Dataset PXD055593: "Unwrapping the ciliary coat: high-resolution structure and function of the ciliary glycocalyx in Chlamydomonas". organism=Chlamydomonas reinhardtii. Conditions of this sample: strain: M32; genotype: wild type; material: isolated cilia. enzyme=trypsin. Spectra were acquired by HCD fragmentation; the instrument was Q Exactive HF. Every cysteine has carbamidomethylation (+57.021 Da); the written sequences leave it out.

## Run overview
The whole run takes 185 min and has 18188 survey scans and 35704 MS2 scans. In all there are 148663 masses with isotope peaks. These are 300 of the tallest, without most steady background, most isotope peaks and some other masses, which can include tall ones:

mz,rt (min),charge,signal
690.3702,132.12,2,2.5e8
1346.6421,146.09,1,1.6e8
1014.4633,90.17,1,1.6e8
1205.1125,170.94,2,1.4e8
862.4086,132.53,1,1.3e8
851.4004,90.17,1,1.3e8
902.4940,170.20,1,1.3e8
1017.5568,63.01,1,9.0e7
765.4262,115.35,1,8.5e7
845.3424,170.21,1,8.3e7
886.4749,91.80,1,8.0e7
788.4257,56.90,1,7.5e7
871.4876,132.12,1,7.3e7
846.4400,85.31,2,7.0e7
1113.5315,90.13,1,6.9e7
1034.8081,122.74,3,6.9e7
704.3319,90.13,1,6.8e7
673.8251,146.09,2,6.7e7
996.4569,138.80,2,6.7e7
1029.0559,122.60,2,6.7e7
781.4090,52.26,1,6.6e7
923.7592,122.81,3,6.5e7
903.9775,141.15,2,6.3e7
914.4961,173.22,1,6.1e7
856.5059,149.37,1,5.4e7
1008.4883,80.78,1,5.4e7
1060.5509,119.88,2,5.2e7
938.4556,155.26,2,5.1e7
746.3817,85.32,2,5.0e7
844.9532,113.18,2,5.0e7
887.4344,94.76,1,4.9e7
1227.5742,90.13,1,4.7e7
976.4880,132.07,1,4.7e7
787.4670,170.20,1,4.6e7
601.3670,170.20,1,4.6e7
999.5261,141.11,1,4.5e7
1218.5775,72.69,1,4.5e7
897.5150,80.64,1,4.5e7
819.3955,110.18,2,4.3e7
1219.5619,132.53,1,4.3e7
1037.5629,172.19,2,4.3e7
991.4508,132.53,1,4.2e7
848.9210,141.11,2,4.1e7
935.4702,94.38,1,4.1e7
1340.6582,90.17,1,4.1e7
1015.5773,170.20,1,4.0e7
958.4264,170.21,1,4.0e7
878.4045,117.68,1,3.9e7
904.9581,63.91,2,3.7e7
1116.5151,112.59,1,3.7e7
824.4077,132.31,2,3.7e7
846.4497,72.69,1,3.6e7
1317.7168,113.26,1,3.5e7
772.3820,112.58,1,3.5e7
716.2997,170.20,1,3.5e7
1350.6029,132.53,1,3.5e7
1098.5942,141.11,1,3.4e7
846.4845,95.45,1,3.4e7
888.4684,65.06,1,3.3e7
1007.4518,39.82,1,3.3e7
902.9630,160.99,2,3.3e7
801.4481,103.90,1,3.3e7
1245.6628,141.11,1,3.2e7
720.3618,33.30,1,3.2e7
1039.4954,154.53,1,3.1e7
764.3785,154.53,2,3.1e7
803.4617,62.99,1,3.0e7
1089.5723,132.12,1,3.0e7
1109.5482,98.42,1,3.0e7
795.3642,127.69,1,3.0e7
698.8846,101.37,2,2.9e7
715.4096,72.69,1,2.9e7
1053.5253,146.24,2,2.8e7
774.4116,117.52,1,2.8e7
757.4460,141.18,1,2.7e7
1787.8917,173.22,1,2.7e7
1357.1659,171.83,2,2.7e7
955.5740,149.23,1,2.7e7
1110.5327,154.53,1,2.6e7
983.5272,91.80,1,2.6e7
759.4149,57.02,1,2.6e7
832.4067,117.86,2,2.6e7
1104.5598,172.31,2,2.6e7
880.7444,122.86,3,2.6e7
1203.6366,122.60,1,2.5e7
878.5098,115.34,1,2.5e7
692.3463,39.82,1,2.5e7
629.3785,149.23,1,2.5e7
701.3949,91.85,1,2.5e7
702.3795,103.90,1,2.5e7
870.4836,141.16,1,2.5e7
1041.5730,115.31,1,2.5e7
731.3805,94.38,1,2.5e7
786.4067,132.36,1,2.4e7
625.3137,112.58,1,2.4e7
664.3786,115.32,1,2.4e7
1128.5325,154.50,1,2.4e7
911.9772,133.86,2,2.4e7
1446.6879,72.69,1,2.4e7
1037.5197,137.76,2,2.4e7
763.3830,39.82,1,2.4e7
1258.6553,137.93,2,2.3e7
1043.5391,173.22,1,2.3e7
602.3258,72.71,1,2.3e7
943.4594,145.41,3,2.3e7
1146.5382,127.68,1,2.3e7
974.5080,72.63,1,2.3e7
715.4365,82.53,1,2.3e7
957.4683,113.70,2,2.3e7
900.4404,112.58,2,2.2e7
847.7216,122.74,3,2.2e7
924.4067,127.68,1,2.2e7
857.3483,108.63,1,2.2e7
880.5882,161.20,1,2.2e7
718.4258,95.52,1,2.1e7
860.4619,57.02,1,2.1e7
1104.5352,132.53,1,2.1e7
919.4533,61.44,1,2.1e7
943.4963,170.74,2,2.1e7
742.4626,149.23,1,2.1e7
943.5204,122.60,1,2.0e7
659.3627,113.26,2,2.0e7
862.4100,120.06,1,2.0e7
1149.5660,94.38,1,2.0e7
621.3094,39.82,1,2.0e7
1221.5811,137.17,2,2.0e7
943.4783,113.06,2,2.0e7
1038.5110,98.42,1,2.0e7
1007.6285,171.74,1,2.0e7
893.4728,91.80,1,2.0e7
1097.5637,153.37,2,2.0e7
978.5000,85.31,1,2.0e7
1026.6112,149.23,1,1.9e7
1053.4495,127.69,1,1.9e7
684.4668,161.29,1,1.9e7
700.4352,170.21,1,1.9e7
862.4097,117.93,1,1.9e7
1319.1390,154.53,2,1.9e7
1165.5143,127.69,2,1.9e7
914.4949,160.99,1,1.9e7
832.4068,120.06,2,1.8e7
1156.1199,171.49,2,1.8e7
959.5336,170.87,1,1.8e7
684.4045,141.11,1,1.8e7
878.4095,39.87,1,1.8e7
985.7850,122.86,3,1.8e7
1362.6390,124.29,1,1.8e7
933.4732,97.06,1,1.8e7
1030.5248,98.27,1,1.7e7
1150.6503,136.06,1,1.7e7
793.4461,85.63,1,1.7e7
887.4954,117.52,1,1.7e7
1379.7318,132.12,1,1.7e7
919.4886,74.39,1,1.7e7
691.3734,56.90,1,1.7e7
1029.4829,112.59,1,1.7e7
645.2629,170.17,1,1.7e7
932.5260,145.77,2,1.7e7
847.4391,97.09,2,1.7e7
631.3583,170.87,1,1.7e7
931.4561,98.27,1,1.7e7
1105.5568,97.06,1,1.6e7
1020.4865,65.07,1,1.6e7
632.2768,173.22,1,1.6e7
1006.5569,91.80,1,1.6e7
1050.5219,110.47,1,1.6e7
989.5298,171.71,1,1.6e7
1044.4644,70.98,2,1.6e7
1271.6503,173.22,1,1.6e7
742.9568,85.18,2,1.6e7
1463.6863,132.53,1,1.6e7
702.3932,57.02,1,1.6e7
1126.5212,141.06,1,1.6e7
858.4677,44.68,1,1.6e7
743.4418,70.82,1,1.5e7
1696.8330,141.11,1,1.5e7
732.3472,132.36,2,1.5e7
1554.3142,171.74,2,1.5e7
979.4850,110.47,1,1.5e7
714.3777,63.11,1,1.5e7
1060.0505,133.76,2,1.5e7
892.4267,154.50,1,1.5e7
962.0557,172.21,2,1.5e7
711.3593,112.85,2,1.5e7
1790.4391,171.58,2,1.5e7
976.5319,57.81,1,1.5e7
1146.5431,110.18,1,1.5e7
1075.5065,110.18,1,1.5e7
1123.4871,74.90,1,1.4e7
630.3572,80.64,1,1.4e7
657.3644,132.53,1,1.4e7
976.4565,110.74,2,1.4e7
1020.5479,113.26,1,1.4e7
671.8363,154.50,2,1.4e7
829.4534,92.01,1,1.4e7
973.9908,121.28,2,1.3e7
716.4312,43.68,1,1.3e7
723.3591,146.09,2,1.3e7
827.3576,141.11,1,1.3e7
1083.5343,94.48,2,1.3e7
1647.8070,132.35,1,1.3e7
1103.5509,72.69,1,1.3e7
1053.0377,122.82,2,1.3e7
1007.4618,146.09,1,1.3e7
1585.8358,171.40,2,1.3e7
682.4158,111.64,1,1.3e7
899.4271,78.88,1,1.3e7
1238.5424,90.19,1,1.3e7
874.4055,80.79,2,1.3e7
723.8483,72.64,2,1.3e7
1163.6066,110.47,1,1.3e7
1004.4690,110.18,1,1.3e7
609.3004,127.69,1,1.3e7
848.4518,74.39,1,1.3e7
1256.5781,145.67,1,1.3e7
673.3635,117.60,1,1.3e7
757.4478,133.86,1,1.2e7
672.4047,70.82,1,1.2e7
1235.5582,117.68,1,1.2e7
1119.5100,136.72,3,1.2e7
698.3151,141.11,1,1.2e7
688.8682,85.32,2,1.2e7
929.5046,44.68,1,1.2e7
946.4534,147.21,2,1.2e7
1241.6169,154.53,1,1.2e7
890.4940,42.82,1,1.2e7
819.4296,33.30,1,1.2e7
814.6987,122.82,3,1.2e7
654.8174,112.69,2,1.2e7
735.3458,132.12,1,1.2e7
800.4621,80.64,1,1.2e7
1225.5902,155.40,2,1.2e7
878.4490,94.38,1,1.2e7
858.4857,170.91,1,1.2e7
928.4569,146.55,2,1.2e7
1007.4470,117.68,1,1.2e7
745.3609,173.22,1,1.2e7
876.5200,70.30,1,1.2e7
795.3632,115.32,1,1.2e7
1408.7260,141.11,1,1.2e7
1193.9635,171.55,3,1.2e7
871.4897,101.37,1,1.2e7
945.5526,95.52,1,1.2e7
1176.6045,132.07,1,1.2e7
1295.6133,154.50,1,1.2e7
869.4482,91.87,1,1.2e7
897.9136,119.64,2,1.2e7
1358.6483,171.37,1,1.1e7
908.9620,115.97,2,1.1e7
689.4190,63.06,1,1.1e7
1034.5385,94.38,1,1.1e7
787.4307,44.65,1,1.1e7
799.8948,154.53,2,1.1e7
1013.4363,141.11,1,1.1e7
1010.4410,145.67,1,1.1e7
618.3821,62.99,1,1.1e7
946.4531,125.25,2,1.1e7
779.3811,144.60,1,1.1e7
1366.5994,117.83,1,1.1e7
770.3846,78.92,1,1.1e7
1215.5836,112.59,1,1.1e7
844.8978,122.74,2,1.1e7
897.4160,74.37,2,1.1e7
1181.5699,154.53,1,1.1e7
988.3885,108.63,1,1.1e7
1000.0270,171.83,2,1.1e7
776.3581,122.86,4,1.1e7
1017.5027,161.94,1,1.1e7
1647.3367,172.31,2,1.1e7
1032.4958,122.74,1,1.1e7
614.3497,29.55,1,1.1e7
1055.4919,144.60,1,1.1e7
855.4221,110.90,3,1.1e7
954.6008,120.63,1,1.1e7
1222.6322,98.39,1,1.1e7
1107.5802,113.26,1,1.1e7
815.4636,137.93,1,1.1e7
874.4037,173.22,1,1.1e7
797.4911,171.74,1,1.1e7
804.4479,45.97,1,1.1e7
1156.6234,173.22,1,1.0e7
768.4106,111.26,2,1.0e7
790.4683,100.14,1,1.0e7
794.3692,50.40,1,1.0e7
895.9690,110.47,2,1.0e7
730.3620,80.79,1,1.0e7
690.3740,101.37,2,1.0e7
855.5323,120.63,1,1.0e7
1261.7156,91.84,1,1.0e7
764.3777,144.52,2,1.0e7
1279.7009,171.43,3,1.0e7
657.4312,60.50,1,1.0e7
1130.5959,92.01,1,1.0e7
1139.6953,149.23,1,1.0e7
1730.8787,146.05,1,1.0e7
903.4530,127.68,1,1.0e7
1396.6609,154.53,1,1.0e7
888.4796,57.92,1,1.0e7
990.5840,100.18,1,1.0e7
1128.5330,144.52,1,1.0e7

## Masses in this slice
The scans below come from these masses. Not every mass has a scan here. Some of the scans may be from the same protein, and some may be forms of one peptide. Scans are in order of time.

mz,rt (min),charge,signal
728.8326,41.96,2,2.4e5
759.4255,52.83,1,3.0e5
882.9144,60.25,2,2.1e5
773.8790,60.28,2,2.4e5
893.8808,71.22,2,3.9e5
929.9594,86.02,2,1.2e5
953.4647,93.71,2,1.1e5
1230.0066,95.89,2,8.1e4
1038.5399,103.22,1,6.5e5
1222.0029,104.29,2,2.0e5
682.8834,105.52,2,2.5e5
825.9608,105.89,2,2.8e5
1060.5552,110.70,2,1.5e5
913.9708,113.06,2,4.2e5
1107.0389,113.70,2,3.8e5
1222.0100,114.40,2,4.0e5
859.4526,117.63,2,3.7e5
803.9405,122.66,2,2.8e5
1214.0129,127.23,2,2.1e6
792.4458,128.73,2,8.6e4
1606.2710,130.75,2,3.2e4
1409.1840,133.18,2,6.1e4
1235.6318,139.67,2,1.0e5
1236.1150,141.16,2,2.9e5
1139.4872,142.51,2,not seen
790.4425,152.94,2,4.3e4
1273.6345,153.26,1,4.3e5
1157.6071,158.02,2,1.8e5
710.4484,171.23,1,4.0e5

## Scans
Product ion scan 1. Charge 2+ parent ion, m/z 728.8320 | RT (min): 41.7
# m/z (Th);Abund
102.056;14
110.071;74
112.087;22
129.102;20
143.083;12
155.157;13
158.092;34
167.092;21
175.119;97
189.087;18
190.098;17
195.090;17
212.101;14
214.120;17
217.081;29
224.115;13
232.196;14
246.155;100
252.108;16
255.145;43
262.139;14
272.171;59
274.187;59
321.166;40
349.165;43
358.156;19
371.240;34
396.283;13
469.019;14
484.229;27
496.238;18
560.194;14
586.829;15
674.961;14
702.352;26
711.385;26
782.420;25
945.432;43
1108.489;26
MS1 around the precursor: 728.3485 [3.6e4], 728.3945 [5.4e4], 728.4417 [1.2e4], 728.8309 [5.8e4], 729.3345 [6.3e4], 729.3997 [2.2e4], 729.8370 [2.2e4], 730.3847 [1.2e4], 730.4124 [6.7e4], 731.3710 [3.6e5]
Proposed sequence: PGGHYAGDLGGGGDAR - highly likely, 90%
Fragment ions: imm H 110.071, imm R-17 112.087, y1-17 158.092, y1 175.119, b3 212.101, y2 246.155, int. GGH 252.108, a4 321.166, b4 349.165, y8 702.352, y11 945.432, y12 1108.489

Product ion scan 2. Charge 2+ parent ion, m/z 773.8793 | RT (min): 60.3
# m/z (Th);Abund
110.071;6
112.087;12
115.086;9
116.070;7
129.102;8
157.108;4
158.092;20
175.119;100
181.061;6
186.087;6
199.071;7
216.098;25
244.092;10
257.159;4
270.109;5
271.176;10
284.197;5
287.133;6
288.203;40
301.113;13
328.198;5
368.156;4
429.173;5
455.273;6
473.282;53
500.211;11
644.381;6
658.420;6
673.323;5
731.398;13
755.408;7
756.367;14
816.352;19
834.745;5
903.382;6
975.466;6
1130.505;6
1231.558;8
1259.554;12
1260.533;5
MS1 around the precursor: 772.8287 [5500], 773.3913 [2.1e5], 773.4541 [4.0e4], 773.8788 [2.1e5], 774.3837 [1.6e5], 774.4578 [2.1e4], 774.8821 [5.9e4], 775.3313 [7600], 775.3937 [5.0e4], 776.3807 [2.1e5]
Proposed sequence: SQAEREDSINEIR - almost certain, 99%
Fragment ions: imm R-17 112.087, y1-18 157.108, y1-17 158.092, y1 175.119, b2-17 199.071, b2 216.098, int. NE 244.092, b3-17 270.109, y2-17 271.176, b3 287.133, y2 288.203, y5 644.381, y6 731.398, b7 816.352, b8 903.382, y8 975.466, b10 1130.505, a11 1231.558, b11 1259.554

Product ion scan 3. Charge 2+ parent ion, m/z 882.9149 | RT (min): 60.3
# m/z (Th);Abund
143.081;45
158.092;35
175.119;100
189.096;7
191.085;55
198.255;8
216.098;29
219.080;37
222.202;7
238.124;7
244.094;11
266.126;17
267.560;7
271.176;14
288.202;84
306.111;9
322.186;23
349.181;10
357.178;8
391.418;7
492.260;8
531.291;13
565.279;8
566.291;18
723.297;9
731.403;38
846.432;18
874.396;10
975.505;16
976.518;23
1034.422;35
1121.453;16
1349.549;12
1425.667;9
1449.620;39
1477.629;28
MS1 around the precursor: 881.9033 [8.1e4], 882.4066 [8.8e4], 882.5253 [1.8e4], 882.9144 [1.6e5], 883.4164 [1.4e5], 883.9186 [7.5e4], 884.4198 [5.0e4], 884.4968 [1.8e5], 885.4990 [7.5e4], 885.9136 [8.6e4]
Compared with scan 2, this peptide measures about 218.07 Da heavier. Shared peaks include scan 2's y1, y2 and y6. Moved by the same mass: scan 2's b7 to 1034.422 (b9 here), b8 to 1121.453 (b10 here), b11 to 1477.629 (b13 here).
Proposed sequence: SMSQAEREDSINEIR - almost certain, 99%
Fragment ions: y1-17 158.092, y1 175.119, a2 191.085, int. SQ 216.098, b2 219.080, int. NE 244.094, y2-17 271.176, y2 288.202, b3 306.111, int. INE 357.178, y4 531.291, y9^2 566.291, y6 731.403, y7 846.432, p-17^2 874.396, b9 1034.422, b10 1121.453, a13 1449.620, b13 1477.629

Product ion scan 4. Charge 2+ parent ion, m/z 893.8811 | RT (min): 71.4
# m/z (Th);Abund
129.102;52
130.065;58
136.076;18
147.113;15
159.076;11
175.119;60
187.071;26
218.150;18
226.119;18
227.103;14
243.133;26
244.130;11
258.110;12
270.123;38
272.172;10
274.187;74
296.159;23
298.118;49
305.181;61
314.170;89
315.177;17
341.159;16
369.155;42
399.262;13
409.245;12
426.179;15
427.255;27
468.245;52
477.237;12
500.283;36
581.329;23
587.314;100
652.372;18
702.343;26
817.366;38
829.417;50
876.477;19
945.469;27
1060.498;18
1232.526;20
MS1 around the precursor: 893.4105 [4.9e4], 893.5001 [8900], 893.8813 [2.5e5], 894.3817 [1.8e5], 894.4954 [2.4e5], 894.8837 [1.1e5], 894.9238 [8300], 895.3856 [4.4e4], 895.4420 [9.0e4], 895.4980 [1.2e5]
Proposed sequence: (pyro)-QWAGEGDDKDDSPEVR - almost certain, 99%
Fragment ions: int. GE-28 159.076, y1 175.119, int. GE 187.071, int. PE 227.103, int. DK 244.130, int. AGE 258.110, a2 270.123, y2 274.187, b2 298.118, a3 341.159, b3 369.155, b4 426.179, y4 500.283, y5 587.314, y6 702.343, y7 817.366, y8 945.469, y9 1060.498, y11 1232.526

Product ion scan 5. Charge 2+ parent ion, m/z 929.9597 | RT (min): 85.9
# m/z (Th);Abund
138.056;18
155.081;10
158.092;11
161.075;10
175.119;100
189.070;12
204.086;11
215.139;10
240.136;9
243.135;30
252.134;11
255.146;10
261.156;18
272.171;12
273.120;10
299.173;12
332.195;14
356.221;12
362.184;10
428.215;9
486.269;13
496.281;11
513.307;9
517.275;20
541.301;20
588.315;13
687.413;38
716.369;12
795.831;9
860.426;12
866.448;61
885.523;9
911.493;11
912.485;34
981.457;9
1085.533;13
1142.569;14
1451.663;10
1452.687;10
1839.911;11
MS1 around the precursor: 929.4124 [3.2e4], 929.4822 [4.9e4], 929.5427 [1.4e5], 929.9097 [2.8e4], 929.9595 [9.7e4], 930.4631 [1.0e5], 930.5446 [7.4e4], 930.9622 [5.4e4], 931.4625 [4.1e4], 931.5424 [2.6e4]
Proposed sequence: GMAGSLSLGPGAGSGAAGGAAGGK - highly likely, 90%
Fragment ions: a2 161.075, b2 189.070, y3 261.156, int. GAGS 273.120, y4 332.195, y7 517.275, y8 588.315, y10 716.369, y12 860.426, y15 1085.533, y16 1142.569

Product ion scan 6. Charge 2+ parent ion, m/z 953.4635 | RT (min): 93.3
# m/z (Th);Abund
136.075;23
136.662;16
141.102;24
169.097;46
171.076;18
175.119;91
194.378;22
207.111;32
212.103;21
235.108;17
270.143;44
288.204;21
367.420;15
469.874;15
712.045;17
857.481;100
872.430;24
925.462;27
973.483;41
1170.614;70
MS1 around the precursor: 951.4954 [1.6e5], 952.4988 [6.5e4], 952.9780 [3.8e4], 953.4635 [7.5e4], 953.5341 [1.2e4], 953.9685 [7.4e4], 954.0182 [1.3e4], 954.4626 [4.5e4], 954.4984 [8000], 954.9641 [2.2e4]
Proposed sequence: PATYDGTNITHSAVATMR - highly likely, 90%
Fragment ions: imm Y 136.075, a2 141.102, b2 169.097, y1 175.119, b3 270.143, y8 872.430, y9 973.483

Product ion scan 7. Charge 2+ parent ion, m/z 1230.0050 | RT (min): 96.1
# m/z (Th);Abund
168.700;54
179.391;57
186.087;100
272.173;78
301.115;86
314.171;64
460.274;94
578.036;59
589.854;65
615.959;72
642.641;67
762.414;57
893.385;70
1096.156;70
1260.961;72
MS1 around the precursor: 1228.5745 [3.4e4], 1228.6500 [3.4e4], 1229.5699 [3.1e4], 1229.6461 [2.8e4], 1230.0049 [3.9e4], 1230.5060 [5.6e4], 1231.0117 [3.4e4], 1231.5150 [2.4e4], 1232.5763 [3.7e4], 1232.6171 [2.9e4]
Proposed sequence: NADM(ox)SEEM(ox)QADAVDCATQALEK - about even, 60%
Fragment ions: b2 186.087, b3 301.115, int. ALE 314.171, y4 460.274

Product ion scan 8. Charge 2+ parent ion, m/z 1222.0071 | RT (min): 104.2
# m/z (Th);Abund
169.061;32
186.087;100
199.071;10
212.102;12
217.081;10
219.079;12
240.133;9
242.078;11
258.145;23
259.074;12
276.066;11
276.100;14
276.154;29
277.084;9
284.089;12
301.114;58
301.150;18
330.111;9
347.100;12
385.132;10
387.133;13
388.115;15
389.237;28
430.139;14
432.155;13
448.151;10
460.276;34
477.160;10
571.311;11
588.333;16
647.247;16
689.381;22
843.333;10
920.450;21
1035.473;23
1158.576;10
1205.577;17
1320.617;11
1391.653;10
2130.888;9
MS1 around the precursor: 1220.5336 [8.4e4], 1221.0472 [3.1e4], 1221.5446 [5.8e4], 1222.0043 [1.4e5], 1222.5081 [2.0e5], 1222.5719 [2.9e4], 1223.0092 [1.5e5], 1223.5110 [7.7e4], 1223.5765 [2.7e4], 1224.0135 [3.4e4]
Proposed sequence: NADMSEEM(ox)QADAVDCATQALEK - more likely than not, 80%; else NADM(ox)SEEMQADAVDCATQALEK - less likely, 20%
Fragment ions for the leading candidate: b2-17 169.061, b2 186.087, int. SE-18 199.071, int. SE 217.081, int. MS 219.079, y2-18 258.145, int. EM(ox)-18 259.074, int. DC 276.066, int. M(ox)Q 276.100, y2 276.154, int. EM(ox) 277.084, b3-17 284.089, b3 301.114, int. ATQ 301.150, int. DCA 347.100, y3 389.237, b4 432.155, int. DCAT 448.151, y4 460.276, y5-17 571.311, y5 588.333, y6 689.381, y8 920.450, y9 1035.473, y11 1205.577, y12 1320.617, y13 1391.653

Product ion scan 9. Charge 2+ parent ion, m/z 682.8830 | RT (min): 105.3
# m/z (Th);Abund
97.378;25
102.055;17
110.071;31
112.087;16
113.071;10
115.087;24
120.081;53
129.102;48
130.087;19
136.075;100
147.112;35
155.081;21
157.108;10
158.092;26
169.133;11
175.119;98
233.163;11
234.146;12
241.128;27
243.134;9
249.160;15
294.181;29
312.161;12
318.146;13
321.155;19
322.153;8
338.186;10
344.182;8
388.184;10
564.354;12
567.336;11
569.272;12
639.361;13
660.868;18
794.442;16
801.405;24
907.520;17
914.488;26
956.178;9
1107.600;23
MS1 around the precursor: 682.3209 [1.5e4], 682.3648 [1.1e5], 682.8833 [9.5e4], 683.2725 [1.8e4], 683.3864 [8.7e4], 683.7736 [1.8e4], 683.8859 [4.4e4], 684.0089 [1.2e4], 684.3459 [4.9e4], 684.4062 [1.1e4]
Proposed sequence: TRAELTELLYR - almost certain, 99%
Fragment ions: imm E 102.055, imm R-17 112.087, imm Y 136.075, y1-18 157.108, y1-17 158.092, y1 175.119, b2-17 241.128, int. EL 243.134, b3-17 312.161, y2-17 321.155, y2 338.186, int. ELT 344.182, y4 564.354, y6 794.442, b7 801.405, y7 907.520, b8 914.488, y9 1107.600

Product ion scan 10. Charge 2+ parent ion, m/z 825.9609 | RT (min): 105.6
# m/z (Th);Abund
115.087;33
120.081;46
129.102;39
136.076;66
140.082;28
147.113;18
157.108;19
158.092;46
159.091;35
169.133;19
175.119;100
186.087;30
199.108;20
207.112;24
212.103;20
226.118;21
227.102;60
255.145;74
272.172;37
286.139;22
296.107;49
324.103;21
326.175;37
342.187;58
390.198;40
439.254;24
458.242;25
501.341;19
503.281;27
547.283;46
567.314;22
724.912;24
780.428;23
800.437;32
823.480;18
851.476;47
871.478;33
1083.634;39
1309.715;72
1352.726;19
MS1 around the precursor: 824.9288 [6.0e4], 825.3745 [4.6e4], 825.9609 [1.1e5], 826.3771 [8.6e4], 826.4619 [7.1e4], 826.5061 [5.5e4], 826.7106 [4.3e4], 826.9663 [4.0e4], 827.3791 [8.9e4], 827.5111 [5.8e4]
Proposed sequence: ANRPELVAPVFNAPR - almost certain, 99%
Fragment ions: imm F 120.081, y1-18 157.108, a2 158.092, y1 175.119, b2 186.087, int. PE-28 199.108, int. PE 227.102, y2-17 255.145, y2 272.172, b3 342.187, int. PELV 439.254, int. PVFN 458.242, y13-17^2 724.912, b7 780.428, y7 800.437, a8 823.480, b8 851.476, y8 871.478, y10 1083.634, y12 1309.715

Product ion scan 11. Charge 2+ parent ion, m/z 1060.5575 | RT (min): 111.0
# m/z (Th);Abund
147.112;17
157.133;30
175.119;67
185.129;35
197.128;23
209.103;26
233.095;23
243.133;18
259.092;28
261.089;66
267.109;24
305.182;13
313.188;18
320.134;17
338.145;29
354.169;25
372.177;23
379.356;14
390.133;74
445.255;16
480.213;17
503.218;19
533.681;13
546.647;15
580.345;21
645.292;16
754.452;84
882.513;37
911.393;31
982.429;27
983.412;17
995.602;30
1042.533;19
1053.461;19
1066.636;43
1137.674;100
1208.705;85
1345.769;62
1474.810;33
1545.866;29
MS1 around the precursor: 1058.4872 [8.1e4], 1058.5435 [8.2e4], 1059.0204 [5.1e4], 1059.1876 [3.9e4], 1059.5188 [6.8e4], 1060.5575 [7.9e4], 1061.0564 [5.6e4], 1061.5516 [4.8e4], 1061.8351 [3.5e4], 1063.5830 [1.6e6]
Proposed sequence: MEELAAEHAAALQPVIAQAR selected as M+1 - almost certain, 99%
Fragment ions: int. LA-28 157.133, y1 175.119, int. LA 185.129, int. PV 197.128, int. HA 209.103, a2 233.095, int. EL 243.133, int. EE 259.092, b2 261.089, int. EH 267.109, int. ALQ 313.188, int. AEH-18 320.134, int. AEH 338.145, int. EEL-18 354.169, int. EEL 372.177, b3 390.133, y4 445.255, b4 503.218, int. PVIAQA 580.345, b6 645.292, y7 754.452, y8 882.513, b8 911.393, b9 982.429, y9 995.602, b10 1053.461, y10 1066.636, y11 1137.674, y12 1208.705, y13 1345.769, y14 1474.810, y15 1545.866

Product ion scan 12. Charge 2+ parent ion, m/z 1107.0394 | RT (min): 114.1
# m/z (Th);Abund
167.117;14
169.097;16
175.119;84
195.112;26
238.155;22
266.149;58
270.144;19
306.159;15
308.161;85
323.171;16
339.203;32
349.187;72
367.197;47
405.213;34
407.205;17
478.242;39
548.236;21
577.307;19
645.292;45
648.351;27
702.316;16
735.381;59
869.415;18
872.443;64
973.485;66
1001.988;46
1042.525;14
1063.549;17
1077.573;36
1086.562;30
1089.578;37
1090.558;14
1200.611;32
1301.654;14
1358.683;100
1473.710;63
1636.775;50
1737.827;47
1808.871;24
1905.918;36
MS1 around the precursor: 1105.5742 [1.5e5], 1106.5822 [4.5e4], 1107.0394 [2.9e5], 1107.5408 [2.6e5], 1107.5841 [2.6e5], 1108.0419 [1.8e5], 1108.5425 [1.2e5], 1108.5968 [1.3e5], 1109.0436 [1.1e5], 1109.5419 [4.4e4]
Against scan 6, the neutral mass is about 307.15 Da heavier. The peaks in common include scan 6's y1, y8 and y9. Moved by the same mass: that scan's b3 to 577.307 (b6 here).
Proposed sequence: (pyro)-QVPPATYDGTNITHSAVATMR - almost certain, 99%
Fragment ions: int. PP-28 167.117, int. PA 169.097, y1 175.119, int. PP 195.112, int. PPA 266.149, int. PAT 270.144, y2 306.159, b3 308.161, int. PPAT 367.197, b4 405.213, y3 407.205, y4 478.242, int. PATYD 548.236, b6 577.307, int. PPATYD 645.292, y6 648.351, y7 735.381, y16^2 869.415, y8 872.443, y9 973.485, y19^2 1001.988, y20-18^2 1042.525, y10 1086.562, y11 1200.611, y12 1301.654, y13 1358.683, y14 1473.710, b16 1636.775, y16 1737.827, y17 1808.871, y18 1905.918

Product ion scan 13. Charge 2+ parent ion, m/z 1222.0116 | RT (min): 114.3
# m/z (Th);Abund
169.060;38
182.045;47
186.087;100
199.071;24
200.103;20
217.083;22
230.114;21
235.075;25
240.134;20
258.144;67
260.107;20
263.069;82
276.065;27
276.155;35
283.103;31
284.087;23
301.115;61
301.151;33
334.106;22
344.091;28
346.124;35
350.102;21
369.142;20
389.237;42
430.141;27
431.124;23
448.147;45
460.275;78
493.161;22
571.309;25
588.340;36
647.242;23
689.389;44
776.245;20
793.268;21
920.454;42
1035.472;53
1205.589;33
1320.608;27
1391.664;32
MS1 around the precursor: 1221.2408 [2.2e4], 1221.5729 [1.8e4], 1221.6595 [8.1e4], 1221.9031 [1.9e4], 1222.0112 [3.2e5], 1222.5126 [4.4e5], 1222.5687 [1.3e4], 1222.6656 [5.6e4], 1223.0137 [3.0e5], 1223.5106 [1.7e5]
Proposed sequence: NADM(ox)SEEMQADAVDCATQALEK - almost certain, 99%
Fragment ions: b2-17 169.060, b2 186.087, int. SE-18 199.071, int. QA 200.103, int. SE 217.083, int. TQ 230.114, int. M(ox)S 235.075, y2-18 258.144, int. MQ 260.107, int. DM(ox) 263.069, int. DC 276.065, y2 276.155, b3-18 283.103, b3-17 284.087, b3 301.115, int. ATQ 301.151, int. ADM(ox) 334.106, int. SEE 346.124, int. DM(ox)S 350.102, y3 389.237, b4-18 430.141, b4-17 431.124, b4 448.147, y4 460.275, int. M(ox)SEE 493.161, y5-17 571.309, y5 588.340, y6 689.389, b7-17 776.245, b7 793.268, y8 920.454, y9 1035.472, y11 1205.589, y12 1320.608, y13 1391.664

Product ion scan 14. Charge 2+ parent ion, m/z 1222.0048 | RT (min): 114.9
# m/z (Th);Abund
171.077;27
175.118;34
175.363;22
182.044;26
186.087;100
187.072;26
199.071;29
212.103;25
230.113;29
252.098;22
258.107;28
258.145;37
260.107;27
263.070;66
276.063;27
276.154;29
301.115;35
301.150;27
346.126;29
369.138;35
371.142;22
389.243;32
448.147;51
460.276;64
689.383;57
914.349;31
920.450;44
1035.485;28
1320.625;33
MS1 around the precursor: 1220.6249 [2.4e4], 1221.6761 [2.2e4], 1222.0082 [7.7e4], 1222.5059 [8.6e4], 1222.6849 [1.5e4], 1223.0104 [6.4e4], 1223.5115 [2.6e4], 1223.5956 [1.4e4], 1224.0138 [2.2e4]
The same precursor as scan 13. The peaks in common include scan 13's b4, y2, y3, y4, y6, y8, y9 and y12.
Proposed sequence: NADM(ox)SEEMQADAVDCATQALEK - about even, 50%; else NADMSEEM(ox)QADAVDCATQALEK - about even, 40%
Fragment ions for the leading candidate: b2 186.087, int. AD 187.072, int. TQ-18 212.103, int. TQ 230.113, int. ADA 258.107, y2-18 258.145, int. MQ 260.107, int. DM(ox) 263.070, int. DC 276.063, y2 276.154, b3 301.115, int. ATQ 301.150, int. SEE 346.126, y3 389.243, b4 448.147, y4 460.276, y6 689.383, y8 920.450, y9 1035.485, y12 1320.625

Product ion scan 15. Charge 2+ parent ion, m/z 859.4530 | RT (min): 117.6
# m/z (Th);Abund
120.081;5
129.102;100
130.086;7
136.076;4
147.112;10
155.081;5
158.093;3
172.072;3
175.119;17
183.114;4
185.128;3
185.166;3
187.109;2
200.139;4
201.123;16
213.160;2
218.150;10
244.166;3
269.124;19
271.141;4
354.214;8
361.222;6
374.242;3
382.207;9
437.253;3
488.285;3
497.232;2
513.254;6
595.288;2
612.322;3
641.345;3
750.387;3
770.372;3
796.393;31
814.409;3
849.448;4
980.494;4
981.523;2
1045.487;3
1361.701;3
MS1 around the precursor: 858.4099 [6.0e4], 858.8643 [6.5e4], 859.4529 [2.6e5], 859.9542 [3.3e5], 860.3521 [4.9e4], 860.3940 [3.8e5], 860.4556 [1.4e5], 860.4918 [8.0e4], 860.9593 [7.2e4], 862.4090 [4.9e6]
Proposed sequence: DIKPGNIMVFDNGVAK - almost certain, 99%
Fragment ions: imm F 120.081, y1-18 129.102, y1-17 130.086, y1 147.112, y2-18 200.139, a2 201.123, y2 218.150, int. PGN 269.124, int. NGV 271.141, y4 374.242, y5 488.285, int. PGNIM 513.254, int. PGNIMV 612.322, y7 750.387, y8 849.448, y9 980.494, y13 1361.701

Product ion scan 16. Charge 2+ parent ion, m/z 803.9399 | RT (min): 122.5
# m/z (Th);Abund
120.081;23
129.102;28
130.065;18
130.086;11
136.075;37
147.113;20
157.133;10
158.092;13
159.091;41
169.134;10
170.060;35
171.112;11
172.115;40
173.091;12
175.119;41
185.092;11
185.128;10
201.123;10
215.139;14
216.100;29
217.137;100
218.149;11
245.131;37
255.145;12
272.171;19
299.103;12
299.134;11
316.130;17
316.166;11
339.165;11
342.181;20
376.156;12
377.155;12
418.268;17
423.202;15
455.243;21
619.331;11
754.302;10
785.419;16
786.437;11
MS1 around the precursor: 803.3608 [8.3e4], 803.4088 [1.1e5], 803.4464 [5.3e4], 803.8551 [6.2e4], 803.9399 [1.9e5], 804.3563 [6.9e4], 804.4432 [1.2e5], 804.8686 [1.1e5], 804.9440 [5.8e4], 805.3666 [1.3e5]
Proposed sequence: MLATNTTLTELSLAK - highly likely, 90%
Fragment ions: y1-18 129.102, y1-17 130.086, y1 147.113, y2-17 201.123, a2 217.137, y2 218.149, b2 245.131, b3 316.166, y4 418.268

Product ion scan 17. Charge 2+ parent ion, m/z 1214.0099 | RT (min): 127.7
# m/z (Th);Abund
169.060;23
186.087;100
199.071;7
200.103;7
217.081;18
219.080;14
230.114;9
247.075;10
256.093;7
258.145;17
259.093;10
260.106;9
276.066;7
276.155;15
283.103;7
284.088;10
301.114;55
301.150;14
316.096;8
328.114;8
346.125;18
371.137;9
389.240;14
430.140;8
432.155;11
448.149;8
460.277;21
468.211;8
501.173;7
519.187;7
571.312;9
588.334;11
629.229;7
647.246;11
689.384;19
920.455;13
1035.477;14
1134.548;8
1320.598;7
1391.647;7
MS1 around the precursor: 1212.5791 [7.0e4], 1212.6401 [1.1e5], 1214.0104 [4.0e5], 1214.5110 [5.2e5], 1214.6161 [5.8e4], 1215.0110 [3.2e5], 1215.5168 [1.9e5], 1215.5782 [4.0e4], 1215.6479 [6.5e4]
Relative to scan 13, this peptide measures about 16.00 Da lighter. Recurring here: scan 13's y2, y3, y4, y5, y6, y8, y9 and y13. Shifted by that mass: scan 13's b4 to 432.155.
Proposed sequence: NADMSEEMQADAVDCATQALEK - almost certain, 99%
Fragment ions: b2-17 169.060, b2 186.087, int. SE-18 199.071, int. QA 200.103, int. SE 217.081, int. MS 219.080, int. TQ 230.114, int. DM 247.075, y2-18 258.145, int. EE 259.093, int. MQ 260.106, int. DC 276.066, y2 276.155, b3-18 283.103, b3-17 284.088, b3 301.114, int. ATQ 301.150, int. SEE-18 328.114, int. SEE 346.125, y3 389.240, b4 432.155, int. DCAT 448.149, y4 460.277, b5-18 501.173, b5 519.187, y5-17 571.312, y5 588.334, y6 689.384, y8 920.455, y9 1035.477, y10 1134.548, y13 1391.647

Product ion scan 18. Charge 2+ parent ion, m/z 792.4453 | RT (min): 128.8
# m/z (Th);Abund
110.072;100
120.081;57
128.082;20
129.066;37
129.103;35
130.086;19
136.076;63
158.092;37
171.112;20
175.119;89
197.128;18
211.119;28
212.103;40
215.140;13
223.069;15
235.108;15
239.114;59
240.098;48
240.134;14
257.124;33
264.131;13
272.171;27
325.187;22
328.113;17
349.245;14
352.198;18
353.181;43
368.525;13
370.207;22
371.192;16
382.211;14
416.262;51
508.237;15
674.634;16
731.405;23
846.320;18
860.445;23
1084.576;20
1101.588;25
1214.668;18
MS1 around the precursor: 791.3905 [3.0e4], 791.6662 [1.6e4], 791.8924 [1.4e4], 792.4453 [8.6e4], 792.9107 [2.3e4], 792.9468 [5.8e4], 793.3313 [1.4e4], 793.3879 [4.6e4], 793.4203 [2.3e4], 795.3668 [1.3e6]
Proposed sequence: QQLLQLEVTDLQR - almost certain, 99%
Fragment ions: y1-17 158.092, y1 175.119, b2-18 239.114, b2-17 240.098, b2 257.124, b3-18 352.198, b3-17 353.181, b3 370.207, int. QLE 371.192, y3 416.262, y6 731.405, y7 860.445, y9 1101.588, y10 1214.668

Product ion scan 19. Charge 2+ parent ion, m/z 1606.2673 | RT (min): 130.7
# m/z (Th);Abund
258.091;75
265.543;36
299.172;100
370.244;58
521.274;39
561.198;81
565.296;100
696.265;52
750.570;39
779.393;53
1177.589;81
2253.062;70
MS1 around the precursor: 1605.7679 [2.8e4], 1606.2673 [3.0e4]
Proposed sequence: LANVPCTSDPVSTNTFTLDNGNIVDTTTSR selected as M+1 - about even, 45%; else LANVPCTSDPVSTN(deam)TFTLDNGNIVDTTTSR - less likely, 10%
Fragment ions for the leading candidate: int. PC 258.091, b3 299.172, int. PCTSD 561.198, y5 565.296, y7 779.393, y11 1177.589

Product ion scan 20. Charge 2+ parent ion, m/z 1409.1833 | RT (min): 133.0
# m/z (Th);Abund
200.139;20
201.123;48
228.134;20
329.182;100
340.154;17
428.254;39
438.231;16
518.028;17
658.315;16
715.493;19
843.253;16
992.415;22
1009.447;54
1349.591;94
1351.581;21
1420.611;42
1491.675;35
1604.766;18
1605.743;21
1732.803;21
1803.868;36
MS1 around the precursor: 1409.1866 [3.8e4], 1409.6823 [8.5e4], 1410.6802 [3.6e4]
Proposed sequence: SLQVLDLEDAQLAAPQDSTYQHMSR selected as M+1 - highly likely, 90%
Fragment ions: int. QV-28 200.139, b2 201.123, int. QV 228.134, b3 329.182, b4 428.254, y5 658.315, y8-17 992.415, y8 1009.447, y11 1349.591, y12 1420.611, y13 1491.675, y14 1604.766, y15 1732.803, y16 1803.868

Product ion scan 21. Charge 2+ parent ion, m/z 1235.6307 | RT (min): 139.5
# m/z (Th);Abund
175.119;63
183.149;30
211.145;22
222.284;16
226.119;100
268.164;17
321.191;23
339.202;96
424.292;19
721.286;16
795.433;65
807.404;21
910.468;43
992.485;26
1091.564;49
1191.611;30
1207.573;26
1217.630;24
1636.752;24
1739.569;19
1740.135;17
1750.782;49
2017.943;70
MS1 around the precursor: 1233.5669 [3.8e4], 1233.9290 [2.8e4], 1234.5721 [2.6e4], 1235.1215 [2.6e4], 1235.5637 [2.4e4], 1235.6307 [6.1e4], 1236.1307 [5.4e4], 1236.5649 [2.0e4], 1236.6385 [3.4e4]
Proposed sequence: LPQLPGINGGGMQDVNAAAAAYNAR selected as M+1 - highly likely, 90%
Fragment ions: y1 175.119, a2 183.149, b2 211.145, int. PQ 226.119, int. LPG 268.164, b3-18 321.191, b3 339.202, y8 807.404, y10 992.485, y11 1091.564, y17 1636.752, y18 1750.782, y21 2017.943

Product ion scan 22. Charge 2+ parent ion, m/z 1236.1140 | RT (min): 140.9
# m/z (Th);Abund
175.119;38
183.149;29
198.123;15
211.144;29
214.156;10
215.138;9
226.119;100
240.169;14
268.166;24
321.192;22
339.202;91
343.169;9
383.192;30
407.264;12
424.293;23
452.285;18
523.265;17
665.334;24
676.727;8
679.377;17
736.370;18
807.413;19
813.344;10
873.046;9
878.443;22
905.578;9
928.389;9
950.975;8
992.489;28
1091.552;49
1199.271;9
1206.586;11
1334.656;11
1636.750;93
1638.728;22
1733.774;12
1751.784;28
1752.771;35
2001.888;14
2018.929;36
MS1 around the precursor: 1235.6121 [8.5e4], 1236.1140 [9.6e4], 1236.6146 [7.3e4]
Proposed sequence: LPQLPGIN(deam)GGGMQDVNAAAAAYNAR selected as M+1 - highly likely, 90%
Fragment ions: y1 175.119, a2 183.149, int. PQ-28 198.123, b2 211.144, int. PQ 226.119, int. LPG 268.166, b3-18 321.192, b3 339.202, y3-17 343.169, int. PGIN(deam) 383.192, a4 424.293, b4 452.285, y4 523.265, y6 665.334, y7 736.370, y8 807.413, y9 878.443, y10 992.489, y11 1091.552, y12 1206.586, y13 1334.656, y17 1636.750, y18-18 1733.774, y18 1751.784, y21-17 2001.888, y21 2018.929

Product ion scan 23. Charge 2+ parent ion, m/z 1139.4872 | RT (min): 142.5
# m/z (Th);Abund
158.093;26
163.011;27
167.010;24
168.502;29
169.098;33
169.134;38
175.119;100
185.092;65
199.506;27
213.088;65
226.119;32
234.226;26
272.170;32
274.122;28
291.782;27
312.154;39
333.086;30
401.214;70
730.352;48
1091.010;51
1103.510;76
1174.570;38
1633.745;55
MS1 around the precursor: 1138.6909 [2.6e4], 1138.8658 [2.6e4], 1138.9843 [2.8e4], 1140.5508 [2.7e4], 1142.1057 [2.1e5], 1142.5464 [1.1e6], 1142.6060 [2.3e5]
Proposed sequence: DPVCGDGLCEAPFEFASYSR selected as M+1 - highly likely, 90%
Fragment ions: y1-17 158.093, int. AP 169.098, y1 175.119, a2 185.092, b2 213.088, int. LC 274.122, b3 312.154, int. CGD 333.086, y6 730.352, y9 1103.510, y10 1174.570, y14 1633.745

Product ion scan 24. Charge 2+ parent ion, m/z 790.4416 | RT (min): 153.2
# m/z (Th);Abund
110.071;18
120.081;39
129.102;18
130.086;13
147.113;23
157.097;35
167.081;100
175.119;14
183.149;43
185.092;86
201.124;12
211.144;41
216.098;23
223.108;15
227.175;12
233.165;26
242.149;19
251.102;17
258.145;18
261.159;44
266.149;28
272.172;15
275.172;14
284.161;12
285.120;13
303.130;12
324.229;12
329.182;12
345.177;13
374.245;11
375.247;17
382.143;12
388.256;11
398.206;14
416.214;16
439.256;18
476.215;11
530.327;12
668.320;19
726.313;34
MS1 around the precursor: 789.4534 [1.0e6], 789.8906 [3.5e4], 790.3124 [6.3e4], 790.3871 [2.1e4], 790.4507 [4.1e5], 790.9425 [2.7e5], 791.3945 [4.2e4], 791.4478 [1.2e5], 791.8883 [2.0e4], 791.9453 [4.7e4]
Proposed sequence: PSVPLLDNDVAALQK - highly likely, 90%
Fragment ions: y1-18 129.102, y1-17 130.086, y1 147.113, a2 157.097, b2-18 167.081, b2 185.092, int. VAA 242.149, y2-17 258.145, b3-18 266.149, y2 275.172, b3 284.161, int. PLL 324.229, y3 388.256, int. PLLD 439.256, y5 530.327

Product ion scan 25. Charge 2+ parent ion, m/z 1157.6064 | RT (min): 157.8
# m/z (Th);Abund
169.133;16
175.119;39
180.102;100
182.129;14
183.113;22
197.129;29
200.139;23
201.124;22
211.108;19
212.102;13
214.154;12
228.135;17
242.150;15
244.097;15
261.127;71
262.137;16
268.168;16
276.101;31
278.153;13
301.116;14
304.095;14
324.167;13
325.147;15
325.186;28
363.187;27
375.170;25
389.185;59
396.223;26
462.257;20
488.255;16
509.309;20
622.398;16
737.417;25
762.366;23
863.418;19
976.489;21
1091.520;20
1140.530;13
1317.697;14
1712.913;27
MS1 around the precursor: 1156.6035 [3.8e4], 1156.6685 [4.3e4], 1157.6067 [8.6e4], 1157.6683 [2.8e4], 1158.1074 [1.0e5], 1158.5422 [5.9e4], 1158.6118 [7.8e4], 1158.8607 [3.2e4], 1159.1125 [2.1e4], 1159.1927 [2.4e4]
Proposed sequence: LM(ox)QVNPGLQLLDLTGNEVTDK - almost certain, 99%
Fragment ions: b2-64 197.129, b2 261.127, y2 262.137, int. PGL 268.168, int. GNE 301.116, b3-64 325.186, y3 363.187, int. M(ox)QV 375.170, b3 389.185, int. PGLQ 396.223, y4 462.257, b4 488.255, int. PGLQL 509.309, y7 762.366, y8 863.418, y9 976.489, y10 1091.520, y12 1317.697, y16 1712.913

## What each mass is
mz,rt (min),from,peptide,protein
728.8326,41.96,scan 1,PGGHYAGDLGGGGDAR,non-specific serine/threonine protein kinase (A0A2K3D5H6)
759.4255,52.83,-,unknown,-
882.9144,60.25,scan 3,SMSQAEREDSINEIR,non-specific serine/threonine protein kinase (A0A2K3D5H6)
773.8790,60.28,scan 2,SQAEREDSINEIR,non-specific serine/threonine protein kinase (A0A2K3D5H6)
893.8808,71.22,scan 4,(pyro)-QWAGEGDDKDDSPEVR,Polycystin cation channel PKD1/PKD2 domain-containing protein (A0A2K3CPX6)
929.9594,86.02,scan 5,GMAGSLSLGPGAGSGAAGGAAGGK,Ion transport domain-containing protein (A0A2K3DEN8)
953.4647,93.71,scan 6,PATYDGTNITHSAVATMR,Uncharacterized protein (A8JEU9)
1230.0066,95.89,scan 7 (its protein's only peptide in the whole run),NADM(ox)SEEM(ox)QADAVDCATQALEK (uncertain),"Dynein 8 kDa light chain, flagellar outer arm (Q39580), if the peptide is right (rests on one peptide)"
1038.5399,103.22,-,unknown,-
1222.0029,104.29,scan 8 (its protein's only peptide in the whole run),NADMSEEM(ox)QADAVDCATQALEK (site uncertain),"Dynein 8 kDa light chain, flagellar outer arm (Q39580) (rests on one peptide)"
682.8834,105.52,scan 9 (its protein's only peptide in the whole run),TRAELTELLYR,Uncharacterized protein (A0A2K3DUG8) (rests on one peptide)
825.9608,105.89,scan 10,ANRPELVAPVFNAPR,Polycystin cation channel PKD1/PKD2 domain-containing protein (A0A2K3CPX6)
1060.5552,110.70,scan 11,MEELAAEHAAALQPVIAQAR selected as M+1,MBO2
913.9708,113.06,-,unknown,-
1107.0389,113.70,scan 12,(pyro)-QVPPATYDGTNITHSAVATMR,Uncharacterized protein (A8JEU9)
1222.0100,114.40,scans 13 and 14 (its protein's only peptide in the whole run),NADM(ox)SEEMQADAVDCATQALEK,"Dynein 8 kDa light chain, flagellar outer arm (Q39580) (rests on one peptide)"
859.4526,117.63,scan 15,DIKPGNIMVFDNGVAK,non-specific serine/threonine protein kinase (A0A2K3D5H6)
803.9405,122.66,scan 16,MLATNTTLTELSLAK,Flagellar associated protein (A0A2K3DES5)
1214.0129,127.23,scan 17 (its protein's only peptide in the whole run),NADMSEEMQADAVDCATQALEK,"Dynein 8 kDa light chain, flagellar outer arm (Q39580) (rests on one peptide)"
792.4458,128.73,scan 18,QQLLQLEVTDLQR,MBO2
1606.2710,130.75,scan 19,LANVPCTSDPVSTNTFTLDNGNIVDTTTSR selected as M+1 (only a guess),"Polycystin cation channel PKD1/PKD2 domain-containing protein (A0A2K3CPX6), if the peptide is right"
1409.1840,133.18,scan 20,SLQVLDLEDAQLAAPQDSTYQHMSR selected as M+1,Flagellar associated protein (A0A2K3DES5)
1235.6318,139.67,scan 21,LPQLPGINGGGMQDVNAAAAAYNAR selected as M+1,non-specific serine/threonine protein kinase (A0A2K3D5H6)
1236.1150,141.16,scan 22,LPQLPGIN(deam)GGGMQDVNAAAAAYNAR selected as M+1,non-specific serine/threonine protein kinase (A0A2K3D5H6)
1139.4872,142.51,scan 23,DPVCGDGLCEAPFEFASYSR selected as M+1,Polycystin cation channel PKD1/PKD2 domain-containing protein (A0A2K3CPX6)
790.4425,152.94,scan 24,PSVPLLDNDVAALQK,MBO2
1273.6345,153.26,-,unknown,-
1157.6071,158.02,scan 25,LM(ox)QVNPGLQLLDLTGNEVTDK,Flagellar associated protein (A0A2K3DES5)
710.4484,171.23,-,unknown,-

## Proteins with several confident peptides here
- Scans 1, 2, 3, 15, 21 and 22: 5 peptides of non-specific serine/threonine protein kinase (CHLRE_12g560350v5, A0A2K3D5H6). These scans cover residues 46-60, 137-152, 406-430 and 624-639 of its 656 residues.
- Scans 4, 10 and 23: 3 peptides of Polycystin cation channel PKD1/PKD2 domain-containing protein (CHLRE_17g715300v5, A0A2K3CPX6). These scans cover residues 126-145, 480-494 and 1460-1475 of its 1644 residues. Scan 19 may belong here too.
- Scans 6 and 12: 2 peptides of Uncharacterized protein (CHLRE_08g372350v5, A8JEU9). These scans cover residues 103-123 of its 256 residues.
- Scans 11, 18 and 24: 3 peptides of Coiled-coil flagellar protein (MBO2, Q8S4W6). These scans cover residues 109-121, 130-149 and 671-685 of its 920 residues.
- Scans 16, 20 and 25: 3 peptides of Flagellar associated protein (CHLRE_09g397993v5, A0A2K3DES5). These scans cover residues 37-57 and 131-170 of its 335 residues.